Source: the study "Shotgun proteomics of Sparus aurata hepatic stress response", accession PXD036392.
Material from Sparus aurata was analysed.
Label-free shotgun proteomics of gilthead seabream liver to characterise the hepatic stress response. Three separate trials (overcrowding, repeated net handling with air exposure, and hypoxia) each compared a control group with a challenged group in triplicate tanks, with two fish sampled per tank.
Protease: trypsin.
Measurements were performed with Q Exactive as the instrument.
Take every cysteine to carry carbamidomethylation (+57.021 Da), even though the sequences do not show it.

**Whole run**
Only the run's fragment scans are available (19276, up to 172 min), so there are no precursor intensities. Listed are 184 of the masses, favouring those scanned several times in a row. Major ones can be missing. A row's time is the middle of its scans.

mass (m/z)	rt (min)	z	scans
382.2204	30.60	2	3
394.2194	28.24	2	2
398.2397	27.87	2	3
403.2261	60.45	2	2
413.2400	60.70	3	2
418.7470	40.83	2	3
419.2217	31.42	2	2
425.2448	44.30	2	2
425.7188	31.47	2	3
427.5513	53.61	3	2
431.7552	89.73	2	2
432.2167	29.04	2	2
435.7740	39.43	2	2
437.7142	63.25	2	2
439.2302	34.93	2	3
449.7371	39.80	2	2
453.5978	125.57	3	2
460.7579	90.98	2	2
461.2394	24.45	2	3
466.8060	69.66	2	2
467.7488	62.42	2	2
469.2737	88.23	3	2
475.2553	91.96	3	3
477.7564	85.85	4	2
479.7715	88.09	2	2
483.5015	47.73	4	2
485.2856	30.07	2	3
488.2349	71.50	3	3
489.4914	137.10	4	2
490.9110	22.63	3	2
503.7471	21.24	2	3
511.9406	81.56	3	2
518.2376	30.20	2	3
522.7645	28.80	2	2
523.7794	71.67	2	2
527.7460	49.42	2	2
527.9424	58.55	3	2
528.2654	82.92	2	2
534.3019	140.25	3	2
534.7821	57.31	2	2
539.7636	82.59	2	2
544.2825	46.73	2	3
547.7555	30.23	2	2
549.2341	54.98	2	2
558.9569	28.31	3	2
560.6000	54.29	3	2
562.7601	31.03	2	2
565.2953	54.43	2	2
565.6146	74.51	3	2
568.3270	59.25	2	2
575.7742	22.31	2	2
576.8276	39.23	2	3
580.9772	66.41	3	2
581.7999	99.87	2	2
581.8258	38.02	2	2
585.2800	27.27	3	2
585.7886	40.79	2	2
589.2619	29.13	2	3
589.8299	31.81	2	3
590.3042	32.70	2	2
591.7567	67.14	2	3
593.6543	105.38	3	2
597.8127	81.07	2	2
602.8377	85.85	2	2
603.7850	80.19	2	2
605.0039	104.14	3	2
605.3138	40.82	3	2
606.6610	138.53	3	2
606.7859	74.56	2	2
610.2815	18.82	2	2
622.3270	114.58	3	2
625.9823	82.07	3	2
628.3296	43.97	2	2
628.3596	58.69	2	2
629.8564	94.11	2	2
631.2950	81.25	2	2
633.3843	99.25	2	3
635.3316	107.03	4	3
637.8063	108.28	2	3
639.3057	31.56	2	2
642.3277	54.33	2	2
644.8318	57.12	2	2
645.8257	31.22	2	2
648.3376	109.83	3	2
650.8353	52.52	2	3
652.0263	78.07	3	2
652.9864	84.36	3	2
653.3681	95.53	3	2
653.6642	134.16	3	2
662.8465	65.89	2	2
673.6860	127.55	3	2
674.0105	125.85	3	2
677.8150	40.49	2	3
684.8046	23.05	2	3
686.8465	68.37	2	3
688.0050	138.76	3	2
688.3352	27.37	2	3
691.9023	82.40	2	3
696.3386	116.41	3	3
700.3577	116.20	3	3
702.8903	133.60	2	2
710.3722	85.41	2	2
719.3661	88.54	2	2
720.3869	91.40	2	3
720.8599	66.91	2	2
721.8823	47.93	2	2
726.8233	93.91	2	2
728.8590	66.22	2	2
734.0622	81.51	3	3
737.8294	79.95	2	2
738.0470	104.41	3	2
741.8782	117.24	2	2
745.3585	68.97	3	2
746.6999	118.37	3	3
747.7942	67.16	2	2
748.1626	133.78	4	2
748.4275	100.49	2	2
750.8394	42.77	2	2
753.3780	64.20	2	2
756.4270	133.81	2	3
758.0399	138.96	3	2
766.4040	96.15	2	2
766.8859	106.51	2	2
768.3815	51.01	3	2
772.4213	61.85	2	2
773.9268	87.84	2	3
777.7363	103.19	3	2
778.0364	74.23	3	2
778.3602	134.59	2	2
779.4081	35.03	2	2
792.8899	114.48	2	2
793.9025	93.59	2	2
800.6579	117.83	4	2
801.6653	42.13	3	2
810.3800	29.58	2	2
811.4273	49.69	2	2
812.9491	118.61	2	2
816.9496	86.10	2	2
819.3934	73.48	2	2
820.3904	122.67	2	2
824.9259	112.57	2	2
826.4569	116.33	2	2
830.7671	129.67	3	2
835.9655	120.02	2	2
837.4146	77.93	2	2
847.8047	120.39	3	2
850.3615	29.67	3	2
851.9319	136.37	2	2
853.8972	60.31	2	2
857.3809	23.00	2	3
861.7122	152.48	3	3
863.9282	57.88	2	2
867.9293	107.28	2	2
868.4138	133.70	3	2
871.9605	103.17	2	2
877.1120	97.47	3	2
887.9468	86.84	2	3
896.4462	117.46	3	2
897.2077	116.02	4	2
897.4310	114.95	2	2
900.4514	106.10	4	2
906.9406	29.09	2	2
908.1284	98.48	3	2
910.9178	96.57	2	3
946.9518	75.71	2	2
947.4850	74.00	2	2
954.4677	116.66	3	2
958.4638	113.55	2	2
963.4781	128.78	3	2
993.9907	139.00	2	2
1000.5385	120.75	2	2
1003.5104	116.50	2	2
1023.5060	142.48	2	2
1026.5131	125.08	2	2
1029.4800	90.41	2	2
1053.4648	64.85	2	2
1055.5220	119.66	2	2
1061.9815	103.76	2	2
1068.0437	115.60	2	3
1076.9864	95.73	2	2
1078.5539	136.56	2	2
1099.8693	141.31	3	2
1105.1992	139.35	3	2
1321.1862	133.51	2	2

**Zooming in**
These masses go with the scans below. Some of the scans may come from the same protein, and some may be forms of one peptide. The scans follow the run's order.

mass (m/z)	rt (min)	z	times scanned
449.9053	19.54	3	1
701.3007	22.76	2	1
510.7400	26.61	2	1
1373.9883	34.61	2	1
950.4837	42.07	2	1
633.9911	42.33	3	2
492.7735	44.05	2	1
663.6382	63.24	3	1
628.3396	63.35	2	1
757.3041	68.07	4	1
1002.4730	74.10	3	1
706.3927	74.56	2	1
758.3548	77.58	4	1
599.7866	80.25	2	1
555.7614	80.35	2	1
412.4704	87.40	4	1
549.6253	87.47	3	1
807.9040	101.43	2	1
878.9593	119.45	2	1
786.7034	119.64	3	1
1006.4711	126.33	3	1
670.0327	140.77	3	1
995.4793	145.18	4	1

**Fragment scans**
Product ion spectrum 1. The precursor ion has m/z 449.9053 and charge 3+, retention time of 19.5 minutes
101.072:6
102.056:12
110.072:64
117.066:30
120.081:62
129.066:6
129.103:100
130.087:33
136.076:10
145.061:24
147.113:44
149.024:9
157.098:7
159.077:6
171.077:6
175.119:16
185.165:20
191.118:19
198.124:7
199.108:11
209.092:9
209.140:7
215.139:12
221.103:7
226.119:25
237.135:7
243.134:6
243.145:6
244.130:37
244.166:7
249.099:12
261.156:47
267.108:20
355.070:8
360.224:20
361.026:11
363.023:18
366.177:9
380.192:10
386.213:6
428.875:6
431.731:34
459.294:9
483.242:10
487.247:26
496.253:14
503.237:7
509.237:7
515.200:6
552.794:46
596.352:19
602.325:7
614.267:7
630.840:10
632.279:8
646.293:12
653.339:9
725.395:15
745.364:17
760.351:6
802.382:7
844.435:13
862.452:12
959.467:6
Top candidate: SGVIEHEHVVNK, 0.99
Protein: DAB adaptor protein 2 (DAB2, A0A671XHX1)
Annotation:
mz,ion
102.056,imm(E)
110.072,imm(H)
117.066,a2
129.103,y1-H2O
130.087,y1-NH3
145.061,b2
147.113,y1
157.098,int(GV)
209.140,int(HV-CO)
215.139,int(IE-CO)
226.119,b3-H2O
237.135,int(HV)
243.134,int(IE)
243.145,y2-H2O
244.130,b3
249.099,int(EH-H2O)
261.156,y2
267.108,int(EH)
360.224,y3
366.177,int(EHV)
380.192,int(IEH)
431.731,y7 2+
459.294,y4
487.247,y8-H2O 2+
496.253,y8 2+
503.237,int(HEHV)
509.237,int(IEHE)
552.794,y9 2+
596.352,y5
602.325,y10 2+
630.840,y11 2+
725.395,y6
862.452,y7

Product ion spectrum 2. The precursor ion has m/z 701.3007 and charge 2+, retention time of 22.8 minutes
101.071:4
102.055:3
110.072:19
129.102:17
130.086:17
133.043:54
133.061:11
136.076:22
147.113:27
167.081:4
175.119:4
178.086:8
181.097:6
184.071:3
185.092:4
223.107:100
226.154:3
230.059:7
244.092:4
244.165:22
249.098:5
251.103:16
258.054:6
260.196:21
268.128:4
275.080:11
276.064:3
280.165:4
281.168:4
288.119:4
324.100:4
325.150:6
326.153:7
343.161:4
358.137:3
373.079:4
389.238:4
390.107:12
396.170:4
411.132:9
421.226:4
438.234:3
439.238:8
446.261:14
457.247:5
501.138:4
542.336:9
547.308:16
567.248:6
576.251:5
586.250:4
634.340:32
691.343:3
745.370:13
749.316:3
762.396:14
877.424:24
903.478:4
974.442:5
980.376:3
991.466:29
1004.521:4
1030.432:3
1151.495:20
Top candidate: SYCNDQSTGEIK, 0.99
Protein: Hypoxanthine phosphoribosyltransferase (HPRT1, A0A671X0N9)
Annotation:
mz,ion
101.071,imm(Q)
102.055,imm(E)
129.102,y1-H2O
130.086,y1-NH3
133.043,imm(C(cam))
136.076,imm(Y)
147.113,y1
223.107,a2
244.092,int(DQ)
251.103,b2
260.196,y2
275.080,int(CN)
288.119,int(TGE)
324.100,int(YC)
358.137,int(NDQ)
389.238,y3
390.107,int(CND)
411.132,b3
446.261,y4
547.308,y5
567.248,y10-H2O 2+
576.251,y10 2+
634.340,y6
745.370,y7-NH3
762.396,y7
877.424,y8
974.442,y9-NH3
991.466,y9
1151.495,y10

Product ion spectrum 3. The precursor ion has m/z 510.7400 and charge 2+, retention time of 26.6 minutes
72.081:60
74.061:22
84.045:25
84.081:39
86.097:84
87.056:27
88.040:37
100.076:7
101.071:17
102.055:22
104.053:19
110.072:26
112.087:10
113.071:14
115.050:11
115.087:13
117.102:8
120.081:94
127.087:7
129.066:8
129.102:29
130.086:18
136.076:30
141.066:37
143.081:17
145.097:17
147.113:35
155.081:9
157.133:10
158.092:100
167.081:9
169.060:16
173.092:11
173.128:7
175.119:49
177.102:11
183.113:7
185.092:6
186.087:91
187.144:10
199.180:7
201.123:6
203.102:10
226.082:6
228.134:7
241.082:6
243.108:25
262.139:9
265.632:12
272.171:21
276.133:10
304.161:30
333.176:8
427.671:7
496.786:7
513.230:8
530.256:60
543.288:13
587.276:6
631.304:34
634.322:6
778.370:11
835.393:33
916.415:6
Top candidate: NAGFTPEER, 0.99
Protein: DNA-(apurinic or apyrimidinic site) endonuclease (APEX1, A0A671VI81)
Annotation:
mz,ion
74.061,imm(T)
84.045,imm(E-H2O)
87.056,a1
101.071,int(AG-CO)
102.055,imm(E)
112.087,imm(R-NH3)
120.081,imm(F)
129.066,int(AG)
158.092,a2
169.060,b2-NH3
175.119,y1
186.087,b2
226.082,b3-NH3
243.108,b3
265.632,y4 2+
276.133,int(AGF)
304.161,y2
513.230,y4-NH3
530.256,y4
631.304,y5
778.370,y6
835.393,y7

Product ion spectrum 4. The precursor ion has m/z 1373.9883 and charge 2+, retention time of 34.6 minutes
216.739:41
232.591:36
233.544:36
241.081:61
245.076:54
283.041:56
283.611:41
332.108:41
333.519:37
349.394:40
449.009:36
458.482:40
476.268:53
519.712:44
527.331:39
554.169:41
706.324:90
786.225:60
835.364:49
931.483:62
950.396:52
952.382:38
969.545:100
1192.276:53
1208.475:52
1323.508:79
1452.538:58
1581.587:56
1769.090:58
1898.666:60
Top candidate: EETDDEESDDEEDEEDEDDTEVK picked at isotope +1, 0.90
Protein: Protein disulfide-isomerase A4 (PDIA4, A0A671WKI0)
Annotation:
mz,ion
241.081,b2-H2O
332.108,int(TDD)
476.268,y4
706.324,y6
835.364,y7
950.396,y8
1208.475,y10
1323.508,y11
1452.538,y12
1581.587,y13
1898.666,y16

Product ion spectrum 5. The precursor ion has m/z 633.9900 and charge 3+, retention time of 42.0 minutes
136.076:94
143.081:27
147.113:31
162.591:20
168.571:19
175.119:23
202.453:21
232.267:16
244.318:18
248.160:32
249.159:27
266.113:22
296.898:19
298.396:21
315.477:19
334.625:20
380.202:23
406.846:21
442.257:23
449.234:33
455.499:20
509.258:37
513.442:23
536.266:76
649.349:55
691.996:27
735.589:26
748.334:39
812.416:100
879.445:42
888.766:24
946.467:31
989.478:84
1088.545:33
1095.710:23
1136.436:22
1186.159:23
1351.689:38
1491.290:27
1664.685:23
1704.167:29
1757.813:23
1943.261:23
Top candidate: AAVGNHPVQDVYLSSNTK, 0.90
Protein: Phenazine biosynthesis like protein domain containing (PBLD, A0A671YQH4)
Annotation:
mz,ion
136.076,imm(Y)
143.081,b2
147.113,y1
248.160,y2
449.234,y4
536.266,y5
649.349,y6
812.416,y7
879.445,y16 2+
989.478,b10
1088.545,b11

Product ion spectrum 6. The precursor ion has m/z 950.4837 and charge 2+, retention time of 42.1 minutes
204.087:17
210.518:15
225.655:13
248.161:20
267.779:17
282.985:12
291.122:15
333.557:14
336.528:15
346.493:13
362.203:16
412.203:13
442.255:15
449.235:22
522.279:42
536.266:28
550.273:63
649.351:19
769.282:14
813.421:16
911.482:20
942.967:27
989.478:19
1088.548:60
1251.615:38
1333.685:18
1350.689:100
The same neutral mass as scan 5, at another charge and at about the same time. The peaks in common include that scan's b10, b11, y2, y4, y5 and y6.
Top candidate: AAVGNHPVQDVYLSSNTK, 0.90
Protein: Phenazine biosynthesis like protein domain containing (PBLD, A0A671YQH4)
Annotation:
mz,ion
248.161,y2
362.203,y3
449.235,y4
522.279,a6
536.266,y5
550.273,b6
649.351,y6
911.482,y8
989.478,b10
1088.548,b11
1251.615,b12
1350.689,y12

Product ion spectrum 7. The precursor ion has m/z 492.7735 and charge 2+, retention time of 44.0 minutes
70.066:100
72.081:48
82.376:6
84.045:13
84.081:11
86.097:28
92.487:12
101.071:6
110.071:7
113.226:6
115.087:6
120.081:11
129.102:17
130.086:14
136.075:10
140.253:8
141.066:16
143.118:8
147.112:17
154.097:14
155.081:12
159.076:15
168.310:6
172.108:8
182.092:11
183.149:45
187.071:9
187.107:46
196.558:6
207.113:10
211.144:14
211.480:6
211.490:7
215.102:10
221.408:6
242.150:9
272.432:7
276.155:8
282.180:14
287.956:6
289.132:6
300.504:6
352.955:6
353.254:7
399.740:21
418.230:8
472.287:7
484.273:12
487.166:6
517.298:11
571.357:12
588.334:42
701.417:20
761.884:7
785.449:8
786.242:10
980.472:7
Top candidate: ADPLAVAAEK, 0.99
Protein: 10-formyltetrahydrofolate dehydrogenase (ALDH1L2, A0A671WGF7)
Annotation:
mz,ion
70.066,imm(P)
72.081,imm(V)
84.045,imm(E-H2O)
84.081,imm(K-NH3)
86.097,imm(L/I)
129.102,y1-H2O
130.086,y1-NH3
147.112,y1
159.076,a2
183.149,int(PL-CO)
187.071,b2
211.144,int(PL)
242.150,int(AVA)
276.155,y2
282.180,int(PLA)
399.740,y8 2+
418.230,y4
517.298,y5
588.334,y6
701.417,y7

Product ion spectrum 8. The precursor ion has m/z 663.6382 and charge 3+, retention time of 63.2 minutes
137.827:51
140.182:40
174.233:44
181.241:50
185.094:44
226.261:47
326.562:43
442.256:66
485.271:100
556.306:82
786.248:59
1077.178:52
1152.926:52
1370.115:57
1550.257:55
Top candidate: EQHGIVDYM(+15.99)SEQAGPPSK, 0.60
Protein: Protein disulfide-isomerase A4 (PDIA4, A0A671WKI0), if the peptide is right
Annotation:
mz,ion
485.271,y5
556.306,y6

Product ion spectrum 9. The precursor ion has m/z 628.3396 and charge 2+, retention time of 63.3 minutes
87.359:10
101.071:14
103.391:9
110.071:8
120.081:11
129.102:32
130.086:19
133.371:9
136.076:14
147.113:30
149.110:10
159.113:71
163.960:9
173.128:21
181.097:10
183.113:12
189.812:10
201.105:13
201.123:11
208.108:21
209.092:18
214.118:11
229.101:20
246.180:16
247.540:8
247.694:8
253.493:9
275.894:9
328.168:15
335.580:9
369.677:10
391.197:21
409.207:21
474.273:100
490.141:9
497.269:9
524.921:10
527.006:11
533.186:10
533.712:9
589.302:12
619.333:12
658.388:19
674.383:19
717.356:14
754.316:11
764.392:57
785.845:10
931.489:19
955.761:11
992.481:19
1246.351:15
Top candidate: QPVTLQDPMVK, 0.99
Protein: NADH-cytochrome b5 reductase (LOC115585987, A0A671VNW4)
Annotation:
mz,ion
101.071,a1
129.102,y1-H2O
130.086,y1-NH3
147.113,y1
173.128,int(VT-CO)
183.113,int(VT-H2O)
201.105,int(PM-CO)
201.123,int(VT)
208.108,b2-H2O
209.092,b2-NH3
229.101,int(PM)
246.180,y2
328.168,int(PMV)
409.207,b4-NH3
474.273,y4
589.302,y5
619.333,parent-H2O 2+
717.356,y6
764.392,b7-H2O
931.489,y8
992.481,b9-H2O

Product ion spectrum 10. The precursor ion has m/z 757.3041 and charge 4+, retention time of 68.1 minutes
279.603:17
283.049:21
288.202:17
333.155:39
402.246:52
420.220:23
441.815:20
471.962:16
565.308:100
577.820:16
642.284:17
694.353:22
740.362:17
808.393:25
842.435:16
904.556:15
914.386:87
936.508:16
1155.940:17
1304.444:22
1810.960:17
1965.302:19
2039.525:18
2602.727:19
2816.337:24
Top candidate: TLFHDDDDDDDMGAHSTSGADNEYNLR, 0.60
Protein: Lamin A (LMNA, A0A671W445), if the peptide is right
Annotation:
mz,ion
288.202,y2
402.246,y3
565.308,y4
694.353,y5
808.393,y6
1304.444,b11

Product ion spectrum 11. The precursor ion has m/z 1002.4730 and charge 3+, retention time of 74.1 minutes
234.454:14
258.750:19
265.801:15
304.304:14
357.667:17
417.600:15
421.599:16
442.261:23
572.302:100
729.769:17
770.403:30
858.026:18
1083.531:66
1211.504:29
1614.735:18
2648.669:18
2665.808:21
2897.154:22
Top candidate: LEGDDVNPENQVIQQNEPSEPTPPGSSK, 0.60
Protein: ubiquitinyl hydrolase 1 (USP9X, A0A671XWB2), if the peptide is right
Annotation:
mz,ion
572.302,y6
770.403,y8
1083.531,y11
1211.504,b11

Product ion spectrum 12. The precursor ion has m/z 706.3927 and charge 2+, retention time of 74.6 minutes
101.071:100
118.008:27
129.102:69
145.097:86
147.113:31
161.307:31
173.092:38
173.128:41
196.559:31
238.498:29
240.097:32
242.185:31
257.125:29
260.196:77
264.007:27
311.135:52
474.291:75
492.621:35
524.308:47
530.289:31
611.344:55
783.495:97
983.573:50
Top candidate: TAQQAEPLVVDLK, 0.99
Protein: DAB adaptor protein 2 (DAB2, A0A671XHX1)
Annotation:
mz,ion
101.071,imm(Q)
129.102,y1-H2O
145.097,a2
147.113,y1
173.092,b2
242.185,y2-H2O
257.125,int(QQ)
260.196,y2
474.291,y4
524.308,int(PLVVD)
611.344,y11-H2O 2+
783.495,y7
983.573,y9

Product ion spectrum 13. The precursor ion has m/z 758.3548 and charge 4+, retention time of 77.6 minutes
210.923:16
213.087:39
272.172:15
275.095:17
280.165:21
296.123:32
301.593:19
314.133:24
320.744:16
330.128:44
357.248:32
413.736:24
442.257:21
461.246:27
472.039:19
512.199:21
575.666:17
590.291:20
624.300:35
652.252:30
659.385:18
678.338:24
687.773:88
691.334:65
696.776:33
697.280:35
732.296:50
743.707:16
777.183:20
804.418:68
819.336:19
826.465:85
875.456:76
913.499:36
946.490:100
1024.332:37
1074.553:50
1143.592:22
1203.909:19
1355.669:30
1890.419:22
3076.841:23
Top candidate: ECHDHEDTPVTAAVLPDTESPAATEPLK, 0.90
Protein: MICOS complex subunit MIC60 (IMMT, A0A671VUM2)
Annotation:
mz,ion
213.087,int(PD)
296.123,int(DTP-H2O)
314.133,int(DTP)
357.248,y3
413.736,y8 2+
652.252,b11-H2O 2+
678.338,y13 2+
687.773,b12-H2O 2+
696.776,b12 2+
697.280,b12 2+ iso1
732.296,b13 2+
826.465,y8
913.499,y9
1024.332,b8
1143.592,y11
1355.669,y13
Further peaks fit a co-eluting peptide: EAELQAALTEAQSR, 2+, precursor 758.88. Ions: b3 330.128, y4 461.246, y5 590.291, y6 691.334, y7 804.418, y8 875.456, y9 946.490, y10 1074.553

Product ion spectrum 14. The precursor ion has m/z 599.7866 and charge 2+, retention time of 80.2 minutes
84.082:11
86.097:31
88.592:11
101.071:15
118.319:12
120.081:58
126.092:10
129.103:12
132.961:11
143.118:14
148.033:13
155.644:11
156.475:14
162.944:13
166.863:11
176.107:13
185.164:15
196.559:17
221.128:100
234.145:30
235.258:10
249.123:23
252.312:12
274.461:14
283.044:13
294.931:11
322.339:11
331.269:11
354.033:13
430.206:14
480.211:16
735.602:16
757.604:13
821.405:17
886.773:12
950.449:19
Top candidate: TFEEIVMDSK, 0.90
Protein: Protein disulfide-isomerase A4 (PDIA4, A0A671WKI0)
Annotation:
mz,ion
84.082,imm(K-NH3)
86.097,imm(L/I)
120.081,imm(F)
129.103,y1-H2O
221.128,a2
234.145,y2
249.123,b2
480.211,y4
821.405,y7
950.449,y8

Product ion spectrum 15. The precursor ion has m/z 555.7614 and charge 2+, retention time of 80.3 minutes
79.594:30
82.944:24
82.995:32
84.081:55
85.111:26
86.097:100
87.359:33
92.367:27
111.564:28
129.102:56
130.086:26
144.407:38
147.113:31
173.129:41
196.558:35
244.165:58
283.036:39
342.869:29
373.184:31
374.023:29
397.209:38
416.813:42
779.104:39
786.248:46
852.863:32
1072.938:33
Top candidate: no reliable match

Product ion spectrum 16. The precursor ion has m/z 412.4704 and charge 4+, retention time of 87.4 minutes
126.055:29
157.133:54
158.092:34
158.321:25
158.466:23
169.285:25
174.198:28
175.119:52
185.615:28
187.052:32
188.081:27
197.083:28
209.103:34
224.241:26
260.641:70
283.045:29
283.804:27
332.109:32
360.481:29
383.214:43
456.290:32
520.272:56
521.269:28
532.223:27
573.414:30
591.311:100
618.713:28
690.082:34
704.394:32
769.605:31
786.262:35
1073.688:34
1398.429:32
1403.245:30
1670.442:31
Top candidate: LSTDDLNALIAHAHR, 0.90
Protein: MICOS complex subunit MIC60 (IMMT, A0A671VUM2)
Annotation:
mz,ion
158.092,y1-NH3
175.119,y1
260.641,y4 2+
332.109,int(TDD)
383.214,y3
520.272,y4
532.223,b5
591.311,y5
704.394,y6

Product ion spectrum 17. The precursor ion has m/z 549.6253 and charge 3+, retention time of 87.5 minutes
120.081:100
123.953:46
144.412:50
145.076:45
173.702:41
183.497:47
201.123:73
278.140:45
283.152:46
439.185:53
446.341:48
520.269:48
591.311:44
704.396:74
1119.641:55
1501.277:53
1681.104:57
Same neutral mass as scan 16, in a different charge state and at about the same time. The peaks in common include that scan's y4, y5 and y6.
Top candidate: LSTDDLNALIAHAHR, 0.90
Protein: MICOS complex subunit MIC60 (IMMT, A0A671VUM2)
Annotation:
mz,ion
201.123,b2
520.269,y4
591.311,y5
704.396,y6

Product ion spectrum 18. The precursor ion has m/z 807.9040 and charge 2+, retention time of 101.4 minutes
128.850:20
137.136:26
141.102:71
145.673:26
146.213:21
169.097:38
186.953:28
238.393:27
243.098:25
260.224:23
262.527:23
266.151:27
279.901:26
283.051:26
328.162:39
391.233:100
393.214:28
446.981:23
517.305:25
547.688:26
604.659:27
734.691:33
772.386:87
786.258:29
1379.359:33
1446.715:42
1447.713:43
Top candidate: APPAQLSSEDLDPFK, 0.90
Protein: MICOS complex subunit MIC60 (IMMT, A0A671VUM2)
Annotation:
mz,ion
141.102,a2
169.097,b2
266.151,b3
391.233,y3
772.386,y14 2+
1446.715,y13
1447.713,y13 iso1

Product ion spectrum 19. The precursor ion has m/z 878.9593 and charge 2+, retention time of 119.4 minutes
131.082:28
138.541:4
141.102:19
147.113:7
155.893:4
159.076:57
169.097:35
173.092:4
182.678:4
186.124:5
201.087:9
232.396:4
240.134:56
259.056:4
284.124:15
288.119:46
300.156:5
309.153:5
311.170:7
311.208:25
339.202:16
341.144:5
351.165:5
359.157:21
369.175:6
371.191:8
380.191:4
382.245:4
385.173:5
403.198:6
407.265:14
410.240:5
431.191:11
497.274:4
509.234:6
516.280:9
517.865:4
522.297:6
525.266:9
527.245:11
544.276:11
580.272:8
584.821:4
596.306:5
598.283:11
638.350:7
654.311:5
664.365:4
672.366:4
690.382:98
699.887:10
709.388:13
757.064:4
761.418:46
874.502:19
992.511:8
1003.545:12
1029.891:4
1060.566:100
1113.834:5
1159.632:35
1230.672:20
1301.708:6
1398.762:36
Top candidate: SAEAPAAVGELAPADFLK, 0.99
Protein: Putative protein-lysine deacylase ABHD14B (ABHD14B, A0A671W9Q2)
Annotation:
mz,ion
131.082,a2
141.102,int(AP-CO)
147.113,y1
159.076,b2
169.097,int(AP)
173.092,int(AE-CO)
201.087,int(AE)
240.134,int(APA)
284.124,int(PAD)
288.119,b3
300.156,int(GEL)
311.170,int(APAA)
339.202,int(PAAV)
341.144,b4-H2O
359.157,b4
369.175,int(AEAP)
371.191,int(GELA)
407.265,y3
431.191,int(PADF)
509.234,b6-H2O
522.297,y4
525.266,int(PAAVGE)
527.245,b6
544.276,int(PADFL)
580.272,b7-H2O
598.283,b7
672.366,y6-H2O
690.382,y6
699.887,y14 2+
761.418,y7
874.502,y8
1003.545,y9
1060.566,y10
1159.632,y11
1230.672,y12
1301.708,y13
1398.762,y14

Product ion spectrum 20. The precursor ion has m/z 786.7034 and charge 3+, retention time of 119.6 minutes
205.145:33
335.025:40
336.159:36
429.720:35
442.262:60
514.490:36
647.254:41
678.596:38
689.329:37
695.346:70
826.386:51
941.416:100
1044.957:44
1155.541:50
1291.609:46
Top candidate: QLSQEQLDNFTLDMNTAYAR, 0.60
Protein: MICOS complex subunit MIC60 (IMMT, A0A671VUM2), if the peptide is right
Annotation:
mz,ion
695.346,y6
826.386,y7
941.416,y8
1155.541,y10

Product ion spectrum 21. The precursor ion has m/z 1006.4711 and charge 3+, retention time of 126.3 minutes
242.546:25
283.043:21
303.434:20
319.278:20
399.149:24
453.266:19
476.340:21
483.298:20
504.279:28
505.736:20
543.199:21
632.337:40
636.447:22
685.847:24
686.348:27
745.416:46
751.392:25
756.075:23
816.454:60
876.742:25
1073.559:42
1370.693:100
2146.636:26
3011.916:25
Top candidate: unidentified

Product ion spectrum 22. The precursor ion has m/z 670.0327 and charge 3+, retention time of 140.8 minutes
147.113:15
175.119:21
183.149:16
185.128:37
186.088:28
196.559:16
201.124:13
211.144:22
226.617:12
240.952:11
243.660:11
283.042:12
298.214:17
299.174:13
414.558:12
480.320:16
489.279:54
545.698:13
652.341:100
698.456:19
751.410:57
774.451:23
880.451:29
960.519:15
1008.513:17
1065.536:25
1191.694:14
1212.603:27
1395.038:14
Top candidate: LAIIGQSLFGQEVYSNLR, 0.99
Protein: 10-formyltetrahydrofolate dehydrogenase (ALDH1L2, A0A671WGF7)
Annotation:
mz,ion
175.119,y1
185.128,b2
186.088,int(GQ)
201.124,int(SL)
298.214,b3
299.174,int(IGQ)
489.279,y4
652.341,y5
751.410,y6
880.451,y7
1008.513,y8
1065.536,y9
1212.603,y10

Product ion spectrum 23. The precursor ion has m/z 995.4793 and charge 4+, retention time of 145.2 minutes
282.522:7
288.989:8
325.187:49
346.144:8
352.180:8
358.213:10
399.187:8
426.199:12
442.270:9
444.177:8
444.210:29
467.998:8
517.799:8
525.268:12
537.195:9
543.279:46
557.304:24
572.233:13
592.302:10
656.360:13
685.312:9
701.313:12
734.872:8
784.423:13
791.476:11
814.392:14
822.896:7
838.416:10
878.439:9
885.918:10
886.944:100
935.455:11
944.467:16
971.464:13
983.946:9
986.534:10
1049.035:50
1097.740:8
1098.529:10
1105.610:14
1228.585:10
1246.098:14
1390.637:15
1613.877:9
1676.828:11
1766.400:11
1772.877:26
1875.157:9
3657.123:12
Top candidate: SGDLAVIQQGEEYVMDFPLNPPTEQDANEFRDIIK, 0.90
Protein: Phenazine biosynthesis like protein domain containing (PBLD, A0A671YQH4)
Annotation:
mz,ion
325.187,int(PLN)
346.144,int(VMD)
358.213,int(FPL)
426.199,b5-H2O
444.210,b5
525.268,b6-H2O
543.279,b6
656.360,b7
784.423,b8
791.476,y6
838.416,y14 2+
878.439,y15-NH3 2+
886.944,y15 2+
935.455,y16-NH3 2+
1049.035,y18 2+
1098.529,b11
1105.610,y9
1390.637,b13
1772.877,y15

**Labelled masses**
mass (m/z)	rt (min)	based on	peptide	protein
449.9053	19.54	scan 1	SGVIEHEHVVNK	DAB2
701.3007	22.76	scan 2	SYCNDQSTGEIK	HPRT1
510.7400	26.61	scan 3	NAGFTPEER	APEX1
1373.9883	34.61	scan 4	EETDDEESDDEEDEEDEDDTEVK picked at isotope +1	PDIA4
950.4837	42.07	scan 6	AAVGNHPVQDVYLSSNTK	PBLD
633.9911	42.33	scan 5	AAVGNHPVQDVYLSSNTK	PBLD
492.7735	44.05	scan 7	ADPLAVAAEK	ALDH1L2
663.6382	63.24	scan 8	EQHGIVDYM(+15.99)SEQAGPPSK (uncertain)	PDIA4, if the peptide is right
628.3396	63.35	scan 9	QPVTLQDPMVK	NADH-cytochrome b5 reductase (A0A671VNW4)
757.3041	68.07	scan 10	TLFHDDDDDDDMGAHSTSGADNEYNLR (uncertain)	LMNA, if the peptide is right
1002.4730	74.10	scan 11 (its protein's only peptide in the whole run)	LEGDDVNPENQVIQQNEPSEPTPPGSSK (uncertain)	USP9X, if the peptide is right (rests on one peptide)
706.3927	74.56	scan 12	TAQQAEPLVVDLK	DAB2
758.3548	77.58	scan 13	ECHDHEDTPVTAAVLPDTESPAATEPLK	IMMT
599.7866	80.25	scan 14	TFEEIVMDSK	PDIA4
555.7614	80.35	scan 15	unlabelled	-
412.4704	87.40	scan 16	LSTDDLNALIAHAHR	IMMT
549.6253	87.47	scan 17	LSTDDLNALIAHAHR	IMMT
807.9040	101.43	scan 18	APPAQLSSEDLDPFK	IMMT
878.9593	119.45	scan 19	SAEAPAAVGELAPADFLK	ABHD14B
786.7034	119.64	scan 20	QLSQEQLDNFTLDMNTAYAR (uncertain)	IMMT, if the peptide is right
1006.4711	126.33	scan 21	unlabelled	-
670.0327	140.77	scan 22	LAIIGQSLFGQEVYSNLR	ALDH1L2
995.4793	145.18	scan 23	SGDLAVIQQGEEYVMDFPLNPPTEQDANEFRDIIK	PBLD

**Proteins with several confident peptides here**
- Scans 1 and 12: 2 peptides of DAB adaptor protein 2 (DAB2, A0A671XHX1). These scans cover residues 124-135 and 166-178 of its 751 residues.
- Scans 4 and 14: 2 peptides of Protein disulfide-isomerase A4 (PDIA4, A0A671WKI0). These scans cover residues 32-54 and 529-538 of its 640 residues. Scan 8 may belong here too.
- Scans 5, 6 and 23: 2 peptides of Phenazine biosynthesis like protein domain containing (PBLD, A0A671YQH4). These scans cover residues 145-197 of its 325 residues.
- Scans 7 and 22: 2 peptides of 10-formyltetrahydrofolate dehydrogenase (ALDH1L2, A0A671WGF7). These scans cover residues 25-42 and 61-70 of its 923 residues.
- Scans 13, 16, 17 and 18: 3 peptides of MICOS complex subunit MIC60 (IMMT, A0A671VUM2). These scans cover residues 177-204, 399-413 and 678-692 of its 759 residues. Scan 20 may belong here too.